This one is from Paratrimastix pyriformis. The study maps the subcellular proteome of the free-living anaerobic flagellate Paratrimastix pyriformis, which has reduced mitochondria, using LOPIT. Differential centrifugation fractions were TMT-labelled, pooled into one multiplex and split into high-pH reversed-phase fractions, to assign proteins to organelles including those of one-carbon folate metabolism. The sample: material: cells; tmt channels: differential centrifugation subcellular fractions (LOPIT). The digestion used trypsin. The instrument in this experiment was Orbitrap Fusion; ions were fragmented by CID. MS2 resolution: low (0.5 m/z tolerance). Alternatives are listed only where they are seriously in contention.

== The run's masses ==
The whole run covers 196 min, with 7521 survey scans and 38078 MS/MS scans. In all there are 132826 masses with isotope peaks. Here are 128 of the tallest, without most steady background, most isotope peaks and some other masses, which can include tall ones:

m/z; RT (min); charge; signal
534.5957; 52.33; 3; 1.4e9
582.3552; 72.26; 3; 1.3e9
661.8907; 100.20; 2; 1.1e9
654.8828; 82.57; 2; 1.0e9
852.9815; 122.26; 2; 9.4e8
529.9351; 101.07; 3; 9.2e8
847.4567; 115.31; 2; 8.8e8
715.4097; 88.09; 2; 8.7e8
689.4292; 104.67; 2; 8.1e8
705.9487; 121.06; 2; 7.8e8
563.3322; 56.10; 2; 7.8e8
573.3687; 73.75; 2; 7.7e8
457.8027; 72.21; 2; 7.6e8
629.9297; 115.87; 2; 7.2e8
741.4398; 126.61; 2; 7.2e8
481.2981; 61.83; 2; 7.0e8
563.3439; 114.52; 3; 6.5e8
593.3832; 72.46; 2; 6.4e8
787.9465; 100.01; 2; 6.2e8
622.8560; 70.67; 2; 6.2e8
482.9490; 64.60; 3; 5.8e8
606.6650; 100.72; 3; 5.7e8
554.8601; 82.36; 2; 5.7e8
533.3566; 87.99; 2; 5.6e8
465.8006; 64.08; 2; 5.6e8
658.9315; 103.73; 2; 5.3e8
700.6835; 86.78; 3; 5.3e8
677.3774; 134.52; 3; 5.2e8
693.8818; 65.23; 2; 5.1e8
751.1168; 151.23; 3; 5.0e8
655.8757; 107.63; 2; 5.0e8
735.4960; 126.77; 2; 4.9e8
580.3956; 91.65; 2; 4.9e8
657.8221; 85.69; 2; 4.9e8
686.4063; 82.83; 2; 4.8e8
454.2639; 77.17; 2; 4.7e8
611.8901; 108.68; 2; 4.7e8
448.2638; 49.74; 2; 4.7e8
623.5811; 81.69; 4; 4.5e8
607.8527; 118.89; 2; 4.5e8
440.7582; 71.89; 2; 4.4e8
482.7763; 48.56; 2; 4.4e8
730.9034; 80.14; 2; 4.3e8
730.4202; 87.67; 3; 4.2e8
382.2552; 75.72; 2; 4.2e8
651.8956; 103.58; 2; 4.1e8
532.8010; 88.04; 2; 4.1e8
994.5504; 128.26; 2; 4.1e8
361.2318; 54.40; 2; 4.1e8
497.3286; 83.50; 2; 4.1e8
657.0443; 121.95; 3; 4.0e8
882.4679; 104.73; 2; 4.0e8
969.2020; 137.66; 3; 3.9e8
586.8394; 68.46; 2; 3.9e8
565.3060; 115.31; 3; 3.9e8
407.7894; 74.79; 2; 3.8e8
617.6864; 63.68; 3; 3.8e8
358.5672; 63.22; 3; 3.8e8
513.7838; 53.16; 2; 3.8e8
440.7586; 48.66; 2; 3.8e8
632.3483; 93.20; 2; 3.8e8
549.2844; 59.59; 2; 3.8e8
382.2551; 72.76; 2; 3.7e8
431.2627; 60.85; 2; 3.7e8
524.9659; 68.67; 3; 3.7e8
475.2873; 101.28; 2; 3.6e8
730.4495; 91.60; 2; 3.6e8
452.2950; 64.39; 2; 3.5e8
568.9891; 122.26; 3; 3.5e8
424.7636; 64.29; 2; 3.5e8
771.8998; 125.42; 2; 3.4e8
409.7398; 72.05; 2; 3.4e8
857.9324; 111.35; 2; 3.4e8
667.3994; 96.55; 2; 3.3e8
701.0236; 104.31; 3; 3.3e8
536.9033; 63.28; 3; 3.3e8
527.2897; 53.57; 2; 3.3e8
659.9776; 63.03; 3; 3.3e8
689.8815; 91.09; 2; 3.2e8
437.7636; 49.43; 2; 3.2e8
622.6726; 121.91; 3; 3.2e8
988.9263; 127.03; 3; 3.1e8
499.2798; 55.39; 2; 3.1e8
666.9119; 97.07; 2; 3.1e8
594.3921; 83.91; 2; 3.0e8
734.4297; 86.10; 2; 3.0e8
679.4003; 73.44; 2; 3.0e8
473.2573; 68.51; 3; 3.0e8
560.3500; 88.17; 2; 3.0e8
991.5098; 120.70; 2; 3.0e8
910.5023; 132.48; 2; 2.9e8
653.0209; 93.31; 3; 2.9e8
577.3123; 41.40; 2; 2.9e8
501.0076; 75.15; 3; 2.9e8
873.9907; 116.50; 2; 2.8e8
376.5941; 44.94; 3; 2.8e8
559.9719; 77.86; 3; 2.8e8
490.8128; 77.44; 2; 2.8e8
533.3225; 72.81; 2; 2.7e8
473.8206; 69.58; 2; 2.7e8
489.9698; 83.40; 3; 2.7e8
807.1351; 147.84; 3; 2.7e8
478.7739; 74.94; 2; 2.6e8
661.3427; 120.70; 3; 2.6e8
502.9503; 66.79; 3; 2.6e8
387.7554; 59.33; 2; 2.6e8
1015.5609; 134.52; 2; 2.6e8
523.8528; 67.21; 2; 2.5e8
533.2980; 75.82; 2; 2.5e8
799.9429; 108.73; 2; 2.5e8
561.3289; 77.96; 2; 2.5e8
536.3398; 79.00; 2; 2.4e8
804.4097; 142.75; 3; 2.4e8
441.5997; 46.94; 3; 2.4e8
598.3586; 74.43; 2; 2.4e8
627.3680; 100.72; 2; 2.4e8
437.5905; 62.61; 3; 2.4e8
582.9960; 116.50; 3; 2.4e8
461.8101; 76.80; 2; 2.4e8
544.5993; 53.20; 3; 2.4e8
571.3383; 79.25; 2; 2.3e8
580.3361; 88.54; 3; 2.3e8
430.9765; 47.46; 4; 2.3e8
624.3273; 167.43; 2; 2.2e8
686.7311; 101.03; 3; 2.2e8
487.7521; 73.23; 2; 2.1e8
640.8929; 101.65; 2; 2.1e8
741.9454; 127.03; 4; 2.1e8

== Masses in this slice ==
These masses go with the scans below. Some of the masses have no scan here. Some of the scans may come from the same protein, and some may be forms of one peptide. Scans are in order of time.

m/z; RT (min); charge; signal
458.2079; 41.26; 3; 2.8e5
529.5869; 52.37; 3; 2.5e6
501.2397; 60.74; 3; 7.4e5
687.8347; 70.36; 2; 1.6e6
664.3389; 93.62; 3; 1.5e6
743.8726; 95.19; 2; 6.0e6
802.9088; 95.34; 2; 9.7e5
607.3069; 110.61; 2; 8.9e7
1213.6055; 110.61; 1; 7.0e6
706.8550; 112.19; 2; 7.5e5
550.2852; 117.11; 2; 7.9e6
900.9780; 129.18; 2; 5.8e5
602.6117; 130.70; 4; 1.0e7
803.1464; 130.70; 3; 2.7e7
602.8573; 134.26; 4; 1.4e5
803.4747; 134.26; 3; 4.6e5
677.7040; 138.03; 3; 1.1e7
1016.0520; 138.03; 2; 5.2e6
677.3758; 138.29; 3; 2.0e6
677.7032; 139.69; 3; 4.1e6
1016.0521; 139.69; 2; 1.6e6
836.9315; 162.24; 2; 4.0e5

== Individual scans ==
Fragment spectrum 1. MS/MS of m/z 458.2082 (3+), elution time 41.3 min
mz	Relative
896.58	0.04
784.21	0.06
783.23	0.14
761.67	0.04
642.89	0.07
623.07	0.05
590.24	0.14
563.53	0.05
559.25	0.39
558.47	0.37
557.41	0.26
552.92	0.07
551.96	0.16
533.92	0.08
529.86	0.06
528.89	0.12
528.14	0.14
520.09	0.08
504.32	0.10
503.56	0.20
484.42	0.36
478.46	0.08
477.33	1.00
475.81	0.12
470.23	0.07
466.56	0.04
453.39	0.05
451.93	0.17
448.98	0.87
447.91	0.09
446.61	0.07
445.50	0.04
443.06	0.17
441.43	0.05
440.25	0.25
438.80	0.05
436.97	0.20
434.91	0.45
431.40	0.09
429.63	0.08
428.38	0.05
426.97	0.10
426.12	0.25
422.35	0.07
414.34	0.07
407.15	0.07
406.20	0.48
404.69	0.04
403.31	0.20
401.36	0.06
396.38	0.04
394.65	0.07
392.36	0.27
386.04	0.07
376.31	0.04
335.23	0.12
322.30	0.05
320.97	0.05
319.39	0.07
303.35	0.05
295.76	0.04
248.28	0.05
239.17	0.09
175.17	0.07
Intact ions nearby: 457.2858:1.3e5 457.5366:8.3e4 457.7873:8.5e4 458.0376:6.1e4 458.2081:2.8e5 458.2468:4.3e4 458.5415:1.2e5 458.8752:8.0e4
Assignment: DIHEQC(+57.02)LAAC(+57.02)R (prob. 0.99)
From: Glutamate dehydrogenase (PAPYR_6291, A0ABQ8UHX7)
Ion assignments:
m/z 175.17: y1
m/z 239.17: y4(2+) or b4-H2O(2+)
m/z 295.76: y5(2+)
m/z 335.23: y2
m/z 392.36: b6(2+)
m/z 406.20: y3
m/z 407.15: y3 isotope
m/z 448.98: b7(2+)
m/z 477.33: y4
m/z 478.46: y4 isotope
m/z 484.42: b8(2+)
m/z 590.24: y5
m/z 783.23: b6
m/z 784.21: b6 isotope
m/z 896.58: b7

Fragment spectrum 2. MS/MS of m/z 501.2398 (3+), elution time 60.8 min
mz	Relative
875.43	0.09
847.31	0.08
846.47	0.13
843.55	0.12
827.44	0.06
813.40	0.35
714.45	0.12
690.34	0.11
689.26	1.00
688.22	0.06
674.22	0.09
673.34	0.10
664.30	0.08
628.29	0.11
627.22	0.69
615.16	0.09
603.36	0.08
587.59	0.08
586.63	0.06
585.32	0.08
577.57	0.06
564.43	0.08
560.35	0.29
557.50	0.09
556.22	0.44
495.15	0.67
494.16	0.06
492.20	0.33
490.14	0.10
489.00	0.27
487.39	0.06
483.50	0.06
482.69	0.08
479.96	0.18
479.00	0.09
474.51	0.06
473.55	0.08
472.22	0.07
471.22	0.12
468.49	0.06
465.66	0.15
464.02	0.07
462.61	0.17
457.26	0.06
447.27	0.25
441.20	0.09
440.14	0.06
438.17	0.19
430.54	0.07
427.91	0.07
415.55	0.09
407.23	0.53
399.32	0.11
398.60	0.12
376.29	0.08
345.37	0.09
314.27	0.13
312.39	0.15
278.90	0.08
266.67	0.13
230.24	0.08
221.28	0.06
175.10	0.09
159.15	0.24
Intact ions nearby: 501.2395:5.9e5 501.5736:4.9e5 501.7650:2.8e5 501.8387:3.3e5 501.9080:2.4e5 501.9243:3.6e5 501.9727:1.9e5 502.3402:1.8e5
Assignment: (+229.16)-GC(+57.02)IEWADEHR (prob. 0.99)
From: Phosphoenolpyruvate carboxykinase (PAPYR_1071, A0ABQ8V033)
Ion assignments:
m/z 159.15: imm(W)
m/z 175.10: y1
m/z 221.28: y3(2+)
m/z 278.90: y4(2+)
m/z 312.39: y2
m/z 314.27: y5(2+)
m/z 407.23: y6(2+)
m/z 438.17: b5(2+)
m/z 441.20: y3
m/z 447.27: b2
m/z 495.15: precursor-H2O(3+)
m/z 556.22: y4
m/z 560.35: b3
m/z 627.22: y5
m/z 628.29: y5 isotope
m/z 664.30: b9(2+)
m/z 689.26: b4
m/z 690.34: b4 isotope
m/z 813.40: y6
m/z 875.43: b5

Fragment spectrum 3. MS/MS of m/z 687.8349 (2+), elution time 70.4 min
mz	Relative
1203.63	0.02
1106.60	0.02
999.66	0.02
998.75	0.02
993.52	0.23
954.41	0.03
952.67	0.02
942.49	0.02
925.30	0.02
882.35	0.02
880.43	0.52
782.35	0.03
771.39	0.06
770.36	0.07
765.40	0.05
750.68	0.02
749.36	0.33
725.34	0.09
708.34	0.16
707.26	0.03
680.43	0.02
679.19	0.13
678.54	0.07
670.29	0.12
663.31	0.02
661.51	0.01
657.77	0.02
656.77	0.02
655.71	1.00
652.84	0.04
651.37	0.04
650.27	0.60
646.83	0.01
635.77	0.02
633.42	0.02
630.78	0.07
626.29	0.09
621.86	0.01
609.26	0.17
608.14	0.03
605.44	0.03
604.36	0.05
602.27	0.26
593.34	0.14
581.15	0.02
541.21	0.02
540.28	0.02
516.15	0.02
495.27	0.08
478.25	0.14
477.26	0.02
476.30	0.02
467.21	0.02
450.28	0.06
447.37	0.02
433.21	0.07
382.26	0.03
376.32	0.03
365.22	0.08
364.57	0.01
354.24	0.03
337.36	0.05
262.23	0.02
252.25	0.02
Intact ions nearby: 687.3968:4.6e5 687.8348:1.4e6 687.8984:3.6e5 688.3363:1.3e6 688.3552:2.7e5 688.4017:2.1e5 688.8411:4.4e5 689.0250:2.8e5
Assignment: NGPILMVGC(+57.02)GNSR (prob. 0.99)
From: Methyltransferase type 11 domain-containing protein (PAPYR_6439, A0ABQ8UF84)
Ion assignments:
m/z 262.23: y2
m/z 354.24: a4
m/z 365.22: b4-NH3
m/z 376.32: y3
m/z 382.26: b4
m/z 433.21: y4
m/z 467.21: a5
m/z 477.26: b5-H2O
m/z 478.25: b5-NH3
m/z 495.27: b5
m/z 593.34: y5
m/z 602.27: y11(2+)
m/z 609.26: b6-NH3
m/z 626.29: b6
m/z 630.78: y12(2+)
m/z 650.27: y6
m/z 651.37: y6 isotope
m/z 708.34: b7-NH3
m/z 725.34: b7
m/z 749.36: y7
m/z 765.40: b8-NH3
m/z 782.35: b8
m/z 880.43: y8
m/z 942.49: b9
m/z 993.52: y9

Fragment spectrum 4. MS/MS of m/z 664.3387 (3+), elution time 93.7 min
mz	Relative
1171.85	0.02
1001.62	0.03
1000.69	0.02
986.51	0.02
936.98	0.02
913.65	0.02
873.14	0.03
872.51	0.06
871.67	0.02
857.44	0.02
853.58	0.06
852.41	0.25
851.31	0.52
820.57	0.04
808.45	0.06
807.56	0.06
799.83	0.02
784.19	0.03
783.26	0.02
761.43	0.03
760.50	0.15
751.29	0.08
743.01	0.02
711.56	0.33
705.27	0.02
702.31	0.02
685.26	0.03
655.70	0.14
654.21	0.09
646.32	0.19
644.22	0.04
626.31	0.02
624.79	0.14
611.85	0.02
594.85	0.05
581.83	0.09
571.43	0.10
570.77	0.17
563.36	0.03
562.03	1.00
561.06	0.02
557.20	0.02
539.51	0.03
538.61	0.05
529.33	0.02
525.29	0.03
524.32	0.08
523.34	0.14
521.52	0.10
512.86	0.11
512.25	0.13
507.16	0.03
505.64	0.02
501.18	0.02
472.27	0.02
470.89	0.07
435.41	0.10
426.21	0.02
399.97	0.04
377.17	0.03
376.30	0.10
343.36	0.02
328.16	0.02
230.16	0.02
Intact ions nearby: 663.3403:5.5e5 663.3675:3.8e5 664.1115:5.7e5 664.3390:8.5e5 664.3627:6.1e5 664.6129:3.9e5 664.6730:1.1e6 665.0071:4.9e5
Assignment: (+229.16)-AQQQIAATVPDDFSDR (prob. 0.90)
From: MBL fold metallo-hydrolase (PAPYR_4259, A0ABQ8UQC6)
Ion assignments:
m/z 435.41: b6(2+)
m/z 507.16: y4-NH3
m/z 512.25: b8-H2O(2+)
m/z 521.52: b8(2+)
m/z 529.33: a3
m/z 557.20: b3
m/z 562.03: y10(2+)
m/z 570.77: b9(2+)
m/z 654.21: y12(2+)
m/z 685.26: b4
m/z 851.31: y7
m/z 852.41: y7 isotope

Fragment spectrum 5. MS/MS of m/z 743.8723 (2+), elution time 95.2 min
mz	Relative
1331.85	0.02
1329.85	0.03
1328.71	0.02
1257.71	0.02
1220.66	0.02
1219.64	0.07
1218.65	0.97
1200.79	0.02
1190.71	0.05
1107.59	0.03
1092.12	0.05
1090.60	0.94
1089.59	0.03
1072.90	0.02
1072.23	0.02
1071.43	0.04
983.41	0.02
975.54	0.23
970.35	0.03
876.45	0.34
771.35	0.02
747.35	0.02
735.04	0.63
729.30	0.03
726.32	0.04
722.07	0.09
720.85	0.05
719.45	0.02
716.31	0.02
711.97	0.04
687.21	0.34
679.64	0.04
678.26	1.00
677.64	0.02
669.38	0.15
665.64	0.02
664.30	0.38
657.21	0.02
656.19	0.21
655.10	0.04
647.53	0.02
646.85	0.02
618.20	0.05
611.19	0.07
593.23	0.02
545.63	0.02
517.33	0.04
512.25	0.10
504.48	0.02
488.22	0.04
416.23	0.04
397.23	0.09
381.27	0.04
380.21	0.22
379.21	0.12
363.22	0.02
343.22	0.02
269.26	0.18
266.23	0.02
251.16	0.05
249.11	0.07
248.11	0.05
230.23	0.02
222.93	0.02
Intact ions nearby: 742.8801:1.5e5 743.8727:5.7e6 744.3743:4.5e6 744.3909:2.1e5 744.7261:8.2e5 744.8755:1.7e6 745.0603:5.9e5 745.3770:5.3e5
Assignment: (+229.16)-WTTEEVDQHL (prob. 0.99)
From: Glutamate dehydrogenase (PAPYR_6291, A0ABQ8UHX7)
Ion assignments:
m/z 251.16: y2-H2O
m/z 269.26: y2
m/z 379.21: y3-H2O
m/z 380.21: y3-NH3
m/z 381.27: y3-NH3 isotope
m/z 397.23: y3
m/z 416.23: b1
m/z 512.25: y4
m/z 517.33: b2
m/z 611.19: y5
m/z 669.38: b9-H2O(2+)
m/z 678.26: b9(2+)
m/z 719.45: a4
m/z 729.30: b4-H2O
m/z 735.04: precursor-H2O(2+)
m/z 876.45: b5
m/z 970.35: y8
m/z 975.54: b6
m/z 1071.43: y9
m/z 1072.23: y9 isotope
m/z 1090.60: b7
m/z 1218.65: b8
m/z 1219.64: b8 isotope

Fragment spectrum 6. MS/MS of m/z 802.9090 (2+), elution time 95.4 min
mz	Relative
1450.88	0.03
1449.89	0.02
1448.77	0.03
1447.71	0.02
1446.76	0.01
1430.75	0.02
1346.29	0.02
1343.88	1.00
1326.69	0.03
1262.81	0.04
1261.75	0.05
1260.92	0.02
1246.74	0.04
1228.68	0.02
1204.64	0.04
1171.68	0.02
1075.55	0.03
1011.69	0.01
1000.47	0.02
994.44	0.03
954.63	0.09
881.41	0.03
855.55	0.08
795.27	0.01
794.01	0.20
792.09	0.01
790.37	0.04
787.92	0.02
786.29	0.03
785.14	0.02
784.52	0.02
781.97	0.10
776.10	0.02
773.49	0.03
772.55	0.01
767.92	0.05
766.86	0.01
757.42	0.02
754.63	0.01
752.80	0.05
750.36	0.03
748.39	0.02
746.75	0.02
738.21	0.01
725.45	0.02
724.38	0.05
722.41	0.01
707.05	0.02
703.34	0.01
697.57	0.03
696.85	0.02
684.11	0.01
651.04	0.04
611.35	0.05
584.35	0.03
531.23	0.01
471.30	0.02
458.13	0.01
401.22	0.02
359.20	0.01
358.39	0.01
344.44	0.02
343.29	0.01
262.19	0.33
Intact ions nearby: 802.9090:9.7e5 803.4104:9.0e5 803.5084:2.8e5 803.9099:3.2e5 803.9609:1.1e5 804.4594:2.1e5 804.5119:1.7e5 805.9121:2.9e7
Assignment: (+229.16)-NGPILMVGC(+57.02)GN(+0.98)SR (prob. 0.99)
From: Methyltransferase type 11 domain-containing protein (PAPYR_6439, A0ABQ8UF84)
Ion assignments:
m/z 262.19: y2
m/z 401.22: b2
m/z 611.35: b4
m/z 724.38: b5
m/z 725.45: b5 isotope
m/z 750.36: y7
m/z 794.01: precursor-H2O(2+)
m/z 855.55: b6
m/z 881.41: y8
m/z 954.63: b7
m/z 994.44: y9
m/z 1171.68: b9
m/z 1204.64: y11
m/z 1228.68: b10
m/z 1261.75: y12
m/z 1262.81: y12 isotope
m/z 1326.69: b11-NH3
m/z 1343.88: b11
m/z 1430.75: b12

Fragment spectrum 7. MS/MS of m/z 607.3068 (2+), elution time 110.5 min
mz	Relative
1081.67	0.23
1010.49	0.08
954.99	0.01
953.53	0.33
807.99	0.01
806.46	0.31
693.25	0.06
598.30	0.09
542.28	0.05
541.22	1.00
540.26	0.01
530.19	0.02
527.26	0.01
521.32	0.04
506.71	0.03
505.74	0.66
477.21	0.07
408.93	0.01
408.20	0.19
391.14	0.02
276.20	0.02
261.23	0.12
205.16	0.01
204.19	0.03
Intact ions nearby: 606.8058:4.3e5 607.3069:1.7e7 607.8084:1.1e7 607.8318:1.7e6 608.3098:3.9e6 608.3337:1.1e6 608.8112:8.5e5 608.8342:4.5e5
Assignment: (+229.16)-GQDYLFGAN (prob. 0.99)
From: Glutamate dehydrogenase (PAPYR_6291, A0ABQ8UHX7)
Ion assignments:
m/z 204.19: y2
m/z 261.23: y3
m/z 391.14: y4-NH3
m/z 408.20: y4
m/z 521.32: y5
m/z 598.30: precursor-H2O(2+)
m/z 693.25: b4
m/z 806.46: b5
m/z 953.53: b6
m/z 1010.49: b7
m/z 1081.67: b8

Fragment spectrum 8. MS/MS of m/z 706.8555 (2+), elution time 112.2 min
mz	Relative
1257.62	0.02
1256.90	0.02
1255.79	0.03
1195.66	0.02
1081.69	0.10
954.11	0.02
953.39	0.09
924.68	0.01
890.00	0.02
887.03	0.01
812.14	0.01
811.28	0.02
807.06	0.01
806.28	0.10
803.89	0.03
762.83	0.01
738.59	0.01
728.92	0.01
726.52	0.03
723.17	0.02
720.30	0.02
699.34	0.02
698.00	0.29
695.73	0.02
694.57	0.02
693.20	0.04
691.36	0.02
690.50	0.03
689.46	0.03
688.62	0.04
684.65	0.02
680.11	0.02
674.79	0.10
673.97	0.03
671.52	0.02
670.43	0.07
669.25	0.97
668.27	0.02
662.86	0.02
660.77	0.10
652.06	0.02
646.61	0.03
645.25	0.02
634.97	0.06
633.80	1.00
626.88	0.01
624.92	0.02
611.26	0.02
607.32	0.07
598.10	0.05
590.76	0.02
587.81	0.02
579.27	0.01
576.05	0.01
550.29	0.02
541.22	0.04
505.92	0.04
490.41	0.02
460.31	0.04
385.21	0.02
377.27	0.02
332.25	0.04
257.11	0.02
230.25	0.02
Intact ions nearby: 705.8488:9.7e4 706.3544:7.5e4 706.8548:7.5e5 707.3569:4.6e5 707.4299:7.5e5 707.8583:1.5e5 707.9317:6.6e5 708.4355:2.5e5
Compared with scan 7, the neutral mass is about 199.10 Da heavier. The peaks in common include that scan's b4, b5, b6 and b8. Shifted by that mass: that scan's y3 to 460.31 (y6 here), y4 to 607.32 (y7 here), y5 to 720.30 (y8 here).
Assignment: (+229.16)-GQDYLFGANAAG (prob. 0.85)
From: Glutamate dehydrogenase (PAPYR_6291, A0ABQ8UHX7)
Ion assignments:
m/z 332.25: y4
m/z 460.31: y6
m/z 607.32: y7
m/z 693.20: b4
m/z 698.00: precursor-H2O(2+)
m/z 720.30: y8
m/z 806.28: b5
m/z 953.39: b6
m/z 1081.69: b8

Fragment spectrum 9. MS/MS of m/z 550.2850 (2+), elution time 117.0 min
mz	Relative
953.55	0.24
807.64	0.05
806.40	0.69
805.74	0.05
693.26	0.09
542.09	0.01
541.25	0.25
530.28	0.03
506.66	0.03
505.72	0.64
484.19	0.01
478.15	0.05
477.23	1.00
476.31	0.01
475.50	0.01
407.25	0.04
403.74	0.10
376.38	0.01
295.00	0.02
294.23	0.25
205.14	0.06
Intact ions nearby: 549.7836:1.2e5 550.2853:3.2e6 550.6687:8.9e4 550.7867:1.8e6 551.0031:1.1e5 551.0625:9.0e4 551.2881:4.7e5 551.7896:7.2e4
Against scan 7, the neutral mass is about 114.04 Da lighter. The peaks in common include scan 7's b4, b5 and b6. Shifted by that mass: that scan's y4 to 294.23 (y3 here), y5 to 407.25 (y4 here).
Assignment: (+229.16)-GQDYLFGA (prob. 0.99)
From: Glutamate dehydrogenase (PAPYR_6291, A0ABQ8UHX7)
Ion assignments:
m/z 294.23: y3
m/z 407.25: y4
m/z 530.28: b3
m/z 541.25: precursor-H2O(2+)
m/z 693.26: b4
m/z 806.40: b5
m/z 953.55: b6

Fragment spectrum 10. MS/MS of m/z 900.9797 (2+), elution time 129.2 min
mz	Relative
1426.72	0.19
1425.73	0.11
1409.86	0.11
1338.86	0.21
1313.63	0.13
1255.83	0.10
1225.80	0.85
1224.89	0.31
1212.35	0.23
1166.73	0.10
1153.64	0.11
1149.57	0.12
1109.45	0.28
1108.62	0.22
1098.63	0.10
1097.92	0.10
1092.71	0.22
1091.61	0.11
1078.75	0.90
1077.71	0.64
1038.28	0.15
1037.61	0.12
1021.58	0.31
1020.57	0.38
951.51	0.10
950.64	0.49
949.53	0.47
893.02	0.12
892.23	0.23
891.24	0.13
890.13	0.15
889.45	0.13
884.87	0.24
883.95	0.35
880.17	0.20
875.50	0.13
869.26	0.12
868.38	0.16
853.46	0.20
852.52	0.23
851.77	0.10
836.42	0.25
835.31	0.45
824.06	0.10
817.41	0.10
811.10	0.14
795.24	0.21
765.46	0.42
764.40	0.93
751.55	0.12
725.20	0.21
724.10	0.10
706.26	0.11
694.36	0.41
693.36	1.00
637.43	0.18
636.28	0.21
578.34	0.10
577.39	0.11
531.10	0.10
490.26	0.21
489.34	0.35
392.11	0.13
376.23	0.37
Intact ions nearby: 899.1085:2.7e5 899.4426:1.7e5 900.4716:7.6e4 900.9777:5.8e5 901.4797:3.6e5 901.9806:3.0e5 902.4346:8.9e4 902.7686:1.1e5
Assignment: GQDYLFGANAAGFLK(+229.16) (prob. 0.99)
From: Glutamate dehydrogenase (PAPYR_6291, A0ABQ8UHX7)
Ion assignments:
m/z 376.23: y1
m/z 489.34: y2
m/z 577.39: b5
m/z 636.28: y3
m/z 693.36: y4
m/z 694.36: y4 isotope
m/z 706.26: b6-H2O
m/z 724.10: b6
m/z 764.40: y5
m/z 765.46: y5 isotope
m/z 817.41: y6-H2O
m/z 835.31: y6
m/z 836.42: y6 isotope
m/z 852.52: b8
m/z 892.23: precursor-H2O(2+)
m/z 949.53: y7
m/z 1020.57: y8
m/z 1021.58: y8 isotope
m/z 1037.61: b10
m/z 1077.71: y9
m/z 1108.62: b11
m/z 1224.89: y10
m/z 1425.73: b14

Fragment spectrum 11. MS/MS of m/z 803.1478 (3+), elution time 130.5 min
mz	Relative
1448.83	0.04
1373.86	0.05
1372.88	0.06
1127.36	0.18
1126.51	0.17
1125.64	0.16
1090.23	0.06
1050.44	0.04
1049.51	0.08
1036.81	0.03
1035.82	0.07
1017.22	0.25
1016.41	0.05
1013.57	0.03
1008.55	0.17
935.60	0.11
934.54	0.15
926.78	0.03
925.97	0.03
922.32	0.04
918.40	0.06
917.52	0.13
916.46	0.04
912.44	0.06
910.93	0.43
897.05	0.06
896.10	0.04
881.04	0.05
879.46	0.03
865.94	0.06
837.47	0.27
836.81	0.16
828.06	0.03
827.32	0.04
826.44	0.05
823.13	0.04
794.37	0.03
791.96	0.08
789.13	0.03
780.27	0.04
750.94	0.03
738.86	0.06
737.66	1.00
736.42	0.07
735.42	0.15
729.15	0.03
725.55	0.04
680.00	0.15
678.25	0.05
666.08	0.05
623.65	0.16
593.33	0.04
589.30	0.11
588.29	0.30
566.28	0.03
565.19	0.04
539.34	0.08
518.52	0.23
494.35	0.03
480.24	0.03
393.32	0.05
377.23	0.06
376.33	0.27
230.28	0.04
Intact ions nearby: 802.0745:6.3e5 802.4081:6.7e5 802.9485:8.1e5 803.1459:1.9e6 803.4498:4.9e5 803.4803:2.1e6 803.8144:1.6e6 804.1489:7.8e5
Assignment: (+229.16)-YTALK(+229.16)PLLDQAFPDK(+229.16) (prob. 0.99)
From: Methyltransferase type 11 domain-containing protein (PAPYR_6439, A0ABQ8UF84)
Ion assignments:
m/z 376.33: y1
m/z 377.23: y1 isotope
m/z 393.32: b1
m/z 494.35: b2
m/z 518.52: b5(2+)
m/z 565.19: b3
m/z 588.29: y3
m/z 589.30: y3 isotope
m/z 623.65: b7(2+)
m/z 680.00: b8(2+)
m/z 735.42: y4
m/z 736.42: y4 isotope
m/z 737.66: b9(2+)
m/z 828.06: b11-H2O(2+)
m/z 837.47: b11(2+)
m/z 910.93: b12(2+)
m/z 916.46: y6-H2O
m/z 917.52: y6-NH3
m/z 918.40: y6-NH3 isotope
m/z 934.54: y6
m/z 935.60: y6 isotope
m/z 1008.55: y14(2+) or b14-NH3(2+)
m/z 1049.51: y7
m/z 1050.44: y7 isotope
m/z 1372.88: y10
m/z 1373.86: y10 isotope

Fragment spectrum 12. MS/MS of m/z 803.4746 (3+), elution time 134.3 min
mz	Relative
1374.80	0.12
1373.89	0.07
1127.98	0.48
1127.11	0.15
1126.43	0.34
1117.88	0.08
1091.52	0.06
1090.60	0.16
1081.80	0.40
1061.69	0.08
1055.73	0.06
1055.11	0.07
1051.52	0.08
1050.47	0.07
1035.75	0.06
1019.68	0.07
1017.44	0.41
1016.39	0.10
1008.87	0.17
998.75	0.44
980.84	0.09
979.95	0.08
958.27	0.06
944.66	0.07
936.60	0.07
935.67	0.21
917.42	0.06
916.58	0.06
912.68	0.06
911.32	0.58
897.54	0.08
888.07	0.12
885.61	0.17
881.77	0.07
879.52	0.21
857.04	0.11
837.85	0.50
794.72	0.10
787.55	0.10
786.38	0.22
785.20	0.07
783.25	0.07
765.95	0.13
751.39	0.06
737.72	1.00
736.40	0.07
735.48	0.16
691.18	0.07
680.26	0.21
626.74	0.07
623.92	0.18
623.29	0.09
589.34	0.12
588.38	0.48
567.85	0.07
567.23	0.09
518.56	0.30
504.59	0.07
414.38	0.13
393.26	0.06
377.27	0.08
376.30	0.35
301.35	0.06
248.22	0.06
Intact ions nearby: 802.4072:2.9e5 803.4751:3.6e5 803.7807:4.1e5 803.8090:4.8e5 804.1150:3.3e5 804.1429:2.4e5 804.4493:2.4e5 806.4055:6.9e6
Against scan 11, the neutral mass is about 0.98 Da heavier. Recurring here: scan 11's b7(2+), b8(2+), b9(2+), b11(2+), b12(2+), y1, y3 and y4.
Assignment: (+229.16)-YTALK(+229.16)PLLDQ(+0.98)AFPDK(+229.16) (prob. 0.95)
From: Methyltransferase type 11 domain-containing protein (PAPYR_6439, A0ABQ8UF84)
Ion assignments:
m/z 376.30: y1
m/z 377.27: y1 isotope
m/z 393.26: b1
m/z 518.56: b5(2+)
m/z 567.23: b6(2+)
m/z 588.38: y3
m/z 589.34: y3 isotope
m/z 623.29: b7(2+)
m/z 680.26: b8(2+)
m/z 735.48: y4
m/z 736.40: y4 isotope
m/z 737.72: b9(2+)
m/z 837.85: b11(2+)
m/z 857.04: y11-H2O(2+)
m/z 911.32: b12(2+)
m/z 935.67: y6
m/z 936.60: y6 isotope
m/z 958.27: y13(2+)
m/z 1008.87: y14(2+)
m/z 1017.44: b14(2+)
m/z 1035.75: b5
m/z 1050.47: y7
m/z 1373.89: y10

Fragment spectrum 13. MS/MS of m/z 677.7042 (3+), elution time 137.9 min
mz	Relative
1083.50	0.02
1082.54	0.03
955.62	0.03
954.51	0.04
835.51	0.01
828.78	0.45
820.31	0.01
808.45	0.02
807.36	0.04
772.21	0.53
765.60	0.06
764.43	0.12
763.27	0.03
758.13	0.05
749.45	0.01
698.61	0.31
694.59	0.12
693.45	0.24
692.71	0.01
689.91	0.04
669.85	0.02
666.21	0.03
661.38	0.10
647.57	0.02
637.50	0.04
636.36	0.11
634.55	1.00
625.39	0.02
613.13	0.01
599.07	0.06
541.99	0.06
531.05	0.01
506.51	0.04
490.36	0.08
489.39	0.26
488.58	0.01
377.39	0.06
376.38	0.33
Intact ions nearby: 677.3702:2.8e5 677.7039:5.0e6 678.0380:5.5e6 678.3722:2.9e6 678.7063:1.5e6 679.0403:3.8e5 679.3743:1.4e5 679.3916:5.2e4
Against scan 10, this peptide measures about 230.15 Da heavier. The peaks in common include that scan's y1, y2, y3, y4 and y5. Shifted by that mass: that scan's b5 to 807.36, b6 to 954.51, b8 to 1082.54.
Assignment: (+229.16)-GQ(+0.98)DYLFGANAAGFLK(+229.16) (prob. 0.95)
From: Glutamate dehydrogenase (PAPYR_6291, A0ABQ8UHX7)
Ion assignments:
m/z 376.38: y1
m/z 377.39: y1 isotope
m/z 489.39: y2
m/z 490.36: y2 isotope
m/z 506.51: b7(2+)
m/z 541.99: b8(2+)
m/z 599.07: b9(2+)
m/z 634.55: b10(2+)
m/z 636.36: y3
m/z 637.50: y3 isotope
m/z 693.45: y4
m/z 694.59: y4 isotope
m/z 698.61: b12(2+)
m/z 764.43: y5
m/z 765.60: y5 isotope
m/z 772.21: b13(2+)
m/z 807.36: b5
m/z 828.78: b14(2+)
m/z 954.51: b6
m/z 955.62: b6 isotope
m/z 1082.54: b8
m/z 1083.50: b8 isotope

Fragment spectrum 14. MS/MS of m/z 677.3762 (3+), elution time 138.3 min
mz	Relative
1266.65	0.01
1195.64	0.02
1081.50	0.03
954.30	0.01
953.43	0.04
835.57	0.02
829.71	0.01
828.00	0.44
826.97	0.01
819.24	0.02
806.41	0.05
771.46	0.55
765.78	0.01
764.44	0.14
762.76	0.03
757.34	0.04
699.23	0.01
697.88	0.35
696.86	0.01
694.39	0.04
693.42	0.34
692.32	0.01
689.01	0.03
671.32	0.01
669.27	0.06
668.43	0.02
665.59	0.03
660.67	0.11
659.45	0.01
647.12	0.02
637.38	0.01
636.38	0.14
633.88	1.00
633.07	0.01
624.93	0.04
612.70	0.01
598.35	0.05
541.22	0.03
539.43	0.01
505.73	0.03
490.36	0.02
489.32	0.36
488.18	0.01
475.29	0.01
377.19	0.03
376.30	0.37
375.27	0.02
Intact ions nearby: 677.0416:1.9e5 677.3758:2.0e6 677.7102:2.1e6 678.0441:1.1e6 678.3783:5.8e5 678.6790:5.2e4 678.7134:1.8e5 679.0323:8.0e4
Relative to scan 10, this peptide measures about 229.16 Da heavier. The peaks in common include scan 10's y1, y2, y3, y4 and y5. Moved by the same mass: scan 10's b5 to 806.41, b6 to 953.43, b8 to 1081.50, b10 to 1266.65.
Assignment: (+229.16)-GQDYLFGANAAGFLK(+229.16) (prob. 0.99)
From: Glutamate dehydrogenase (PAPYR_6291, A0ABQ8UHX7)
Ion assignments:
m/z 376.30: y1
m/z 377.19: y1 isotope
m/z 489.32: y2
m/z 490.36: y2 isotope
m/z 505.73: b7(2+)
m/z 541.22: b8(2+)
m/z 598.35: b9(2+)
m/z 624.93: b10-H2O(2+)
m/z 633.88: b10(2+)
m/z 636.38: y3
m/z 637.38: y3 isotope
m/z 689.01: b12-H2O(2+)
m/z 693.42: y4
m/z 694.39: y4 isotope
m/z 697.88: b12(2+)
m/z 764.44: y5
m/z 771.46: b13(2+)
m/z 806.41: b5
m/z 828.00: b14(2+)
m/z 953.43: b6
m/z 954.30: b6 isotope
m/z 1081.50: b8
m/z 1266.65: b10

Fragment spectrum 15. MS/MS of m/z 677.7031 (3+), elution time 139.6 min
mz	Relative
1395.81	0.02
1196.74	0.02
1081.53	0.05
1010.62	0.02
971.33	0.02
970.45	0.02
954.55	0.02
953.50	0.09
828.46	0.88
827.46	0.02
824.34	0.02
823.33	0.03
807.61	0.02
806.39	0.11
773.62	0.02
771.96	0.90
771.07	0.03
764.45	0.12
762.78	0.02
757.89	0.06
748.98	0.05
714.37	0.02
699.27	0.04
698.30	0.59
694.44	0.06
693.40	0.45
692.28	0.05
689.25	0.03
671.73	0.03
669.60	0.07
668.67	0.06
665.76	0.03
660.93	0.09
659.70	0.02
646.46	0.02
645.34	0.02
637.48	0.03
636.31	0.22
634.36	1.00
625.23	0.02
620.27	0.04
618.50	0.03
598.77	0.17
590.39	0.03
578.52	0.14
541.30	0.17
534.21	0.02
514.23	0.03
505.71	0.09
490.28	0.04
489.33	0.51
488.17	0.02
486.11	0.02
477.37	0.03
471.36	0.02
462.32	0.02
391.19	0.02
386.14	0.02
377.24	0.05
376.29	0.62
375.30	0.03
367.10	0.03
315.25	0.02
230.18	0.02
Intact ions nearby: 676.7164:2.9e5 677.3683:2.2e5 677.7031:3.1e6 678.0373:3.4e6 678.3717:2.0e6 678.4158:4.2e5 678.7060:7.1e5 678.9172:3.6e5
Same precursor as scan 13, but 2 min later. A modification may sit on another residue here, which would move the fragments between the two sites. Recurring here: scan 13's b12(2+), b13(2+), b14(2+), y1, y2, y3, y4 and y5.
Assignment: (+229.16)-GQDYLFGAN(+0.98)AAGFLK(+229.16) (prob. 0.98)
From: Glutamate dehydrogenase (PAPYR_6291, A0ABQ8UHX7)
Ion assignments:
m/z 376.29: y1
m/z 377.24: y1 isotope
m/z 471.36: y2-H2O
m/z 489.33: y2
m/z 490.28: y2 isotope
m/z 505.71: b7(2+)
m/z 541.30: b8(2+)
m/z 598.77: b9(2+)
m/z 625.23: b10-H2O(2+)
m/z 634.36: b10(2+)
m/z 636.31: y3
m/z 637.48: y3 isotope
m/z 660.93: b11-H2O(2+) or y11-H2O(2+)
m/z 693.40: y4
m/z 694.44: y4 isotope
m/z 698.30: b12(2+)
m/z 764.45: y5
m/z 771.96: b13(2+)
m/z 806.39: b5
m/z 828.46: b14(2+)
m/z 953.50: b6
m/z 954.55: b6 isotope
m/z 1010.62: b7
m/z 1081.53: b8

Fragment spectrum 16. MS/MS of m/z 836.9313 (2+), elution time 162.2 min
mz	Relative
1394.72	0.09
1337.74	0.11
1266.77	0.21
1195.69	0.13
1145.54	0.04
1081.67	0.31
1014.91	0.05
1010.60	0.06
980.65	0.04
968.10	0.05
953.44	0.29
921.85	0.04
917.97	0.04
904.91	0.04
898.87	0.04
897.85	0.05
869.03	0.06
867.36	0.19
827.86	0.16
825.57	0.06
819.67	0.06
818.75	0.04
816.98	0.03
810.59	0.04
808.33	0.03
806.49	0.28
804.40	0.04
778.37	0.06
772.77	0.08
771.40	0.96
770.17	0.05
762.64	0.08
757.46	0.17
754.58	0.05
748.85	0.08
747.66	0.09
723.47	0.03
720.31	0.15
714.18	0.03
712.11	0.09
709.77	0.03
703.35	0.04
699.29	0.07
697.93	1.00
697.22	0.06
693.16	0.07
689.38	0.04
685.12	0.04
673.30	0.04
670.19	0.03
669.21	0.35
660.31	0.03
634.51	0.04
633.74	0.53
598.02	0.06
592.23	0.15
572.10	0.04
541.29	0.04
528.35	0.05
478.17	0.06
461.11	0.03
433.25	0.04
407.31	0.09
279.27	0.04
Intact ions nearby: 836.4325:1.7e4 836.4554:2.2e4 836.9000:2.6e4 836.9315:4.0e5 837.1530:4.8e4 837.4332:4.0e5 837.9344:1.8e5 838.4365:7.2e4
Relative to scan 8, the neutral mass is about 260.15 Da heavier. The peaks in common include scan 8's b5, b6 and b8. Shifted by that mass: that scan's y4 to 592.23 (y6 here), y6 to 720.31 (y8 here), y7 to 867.36 (y9 here), y8 to 980.65 (y10 here).
Assignment: (+229.16)-GQDYLFGANAAGFL (prob. 0.99)
From: Glutamate dehydrogenase (PAPYR_6291, A0ABQ8UHX7)
Ion assignments:
m/z 279.27: y2
m/z 407.31: y4
m/z 478.17: y5
m/z 592.23: y6
m/z 703.35: y8-NH3
m/z 720.31: y8
m/z 778.37: a5
m/z 806.49: b5
m/z 827.86: precursor-H2O(2+)
m/z 867.36: y9
m/z 953.44: b6
m/z 980.65: y10
m/z 1010.60: b7
m/z 1081.67: b8
m/z 1195.69: b9
m/z 1266.77: b10
m/z 1337.74: b11
m/z 1394.72: b12

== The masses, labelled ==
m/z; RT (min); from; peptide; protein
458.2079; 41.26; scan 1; DIHEQC(+57.02)LAAC(+57.02)R; Glutamate dehydrogenase (A0ABQ8UHX7)
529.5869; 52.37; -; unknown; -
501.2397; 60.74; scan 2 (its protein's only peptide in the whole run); (+229.16)-GC(+57.02)IEWADEHR; Phosphoenolpyruvate carboxykinase (A0ABQ8V033) (rests on one peptide)
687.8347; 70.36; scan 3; NGPILMVGC(+57.02)GNSR; Methyltransferase type 11 domain-containing protein (A0ABQ8UF84)
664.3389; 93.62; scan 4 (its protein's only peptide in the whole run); (+229.16)-AQQQIAATVPDDFSDR; MBL fold metallo-hydrolase (A0ABQ8UQC6) (rests on one peptide)
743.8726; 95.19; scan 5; (+229.16)-WTTEEVDQHL; Glutamate dehydrogenase (A0ABQ8UHX7)
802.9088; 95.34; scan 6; (+229.16)-NGPILMVGC(+57.02)GN(+0.98)SR; Methyltransferase type 11 domain-containing protein (A0ABQ8UF84)
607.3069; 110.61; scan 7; (+229.16)-GQDYLFGAN; Glutamate dehydrogenase (A0ABQ8UHX7)
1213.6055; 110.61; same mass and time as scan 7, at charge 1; (+229.16)-GQDYLFGAN; Glutamate dehydrogenase (A0ABQ8UHX7)
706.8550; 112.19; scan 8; (+229.16)-GQDYLFGANAAG; Glutamate dehydrogenase (A0ABQ8UHX7)
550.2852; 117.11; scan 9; (+229.16)-GQDYLFGA; Glutamate dehydrogenase (A0ABQ8UHX7)
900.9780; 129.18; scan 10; GQDYLFGANAAGFLK(+229.16); Glutamate dehydrogenase (A0ABQ8UHX7)
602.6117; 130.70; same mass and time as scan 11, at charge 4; (+229.16)-YTALK(+229.16)PLLDQAFPDK(+229.16); Methyltransferase type 11 domain-containing protein (A0ABQ8UF84)
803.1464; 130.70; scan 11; (+229.16)-YTALK(+229.16)PLLDQAFPDK(+229.16); Methyltransferase type 11 domain-containing protein (A0ABQ8UF84)
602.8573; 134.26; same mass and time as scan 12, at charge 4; (+229.16)-YTALK(+229.16)PLLDQ(+0.98)AFPDK(+229.16); Methyltransferase type 11 domain-containing protein (A0ABQ8UF84)
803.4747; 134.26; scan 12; (+229.16)-YTALK(+229.16)PLLDQ(+0.98)AFPDK(+229.16); Methyltransferase type 11 domain-containing protein (A0ABQ8UF84)
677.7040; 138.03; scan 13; (+229.16)-GQ(+0.98)DYLFGANAAGFLK(+229.16); Glutamate dehydrogenase (A0ABQ8UHX7)
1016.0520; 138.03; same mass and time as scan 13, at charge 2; (+229.16)-GQ(+0.98)DYLFGANAAGFLK(+229.16); Glutamate dehydrogenase (A0ABQ8UHX7)
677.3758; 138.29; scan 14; (+229.16)-GQDYLFGANAAGFLK(+229.16); Glutamate dehydrogenase (A0ABQ8UHX7)
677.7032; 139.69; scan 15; (+229.16)-GQDYLFGAN(+0.98)AAGFLK(+229.16); Glutamate dehydrogenase (A0ABQ8UHX7)
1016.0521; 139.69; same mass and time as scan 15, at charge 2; (+229.16)-GQDYLFGAN(+0.98)AAGFLK(+229.16); Glutamate dehydrogenase (A0ABQ8UHX7)
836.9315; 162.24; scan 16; (+229.16)-GQDYLFGANAAGFL; Glutamate dehydrogenase (A0ABQ8UHX7)

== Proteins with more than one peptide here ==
- Scans 1, 5, 7, 8, 9, 10, 13, 14, 15 and 16: 7 peptides of Glutamate dehydrogenase (PAPYR_6291, A0ABQ8UHX7). These scans cover residues 392-401, 407-417 and 422-436 of its 447 residues.
- Scans 3, 6, 11 and 12: 2 peptides of Methyltransferase type 11 domain-containing protein (PAPYR_6439, A0ABQ8UF84). These scans cover residues 27-54 of its 217 residues.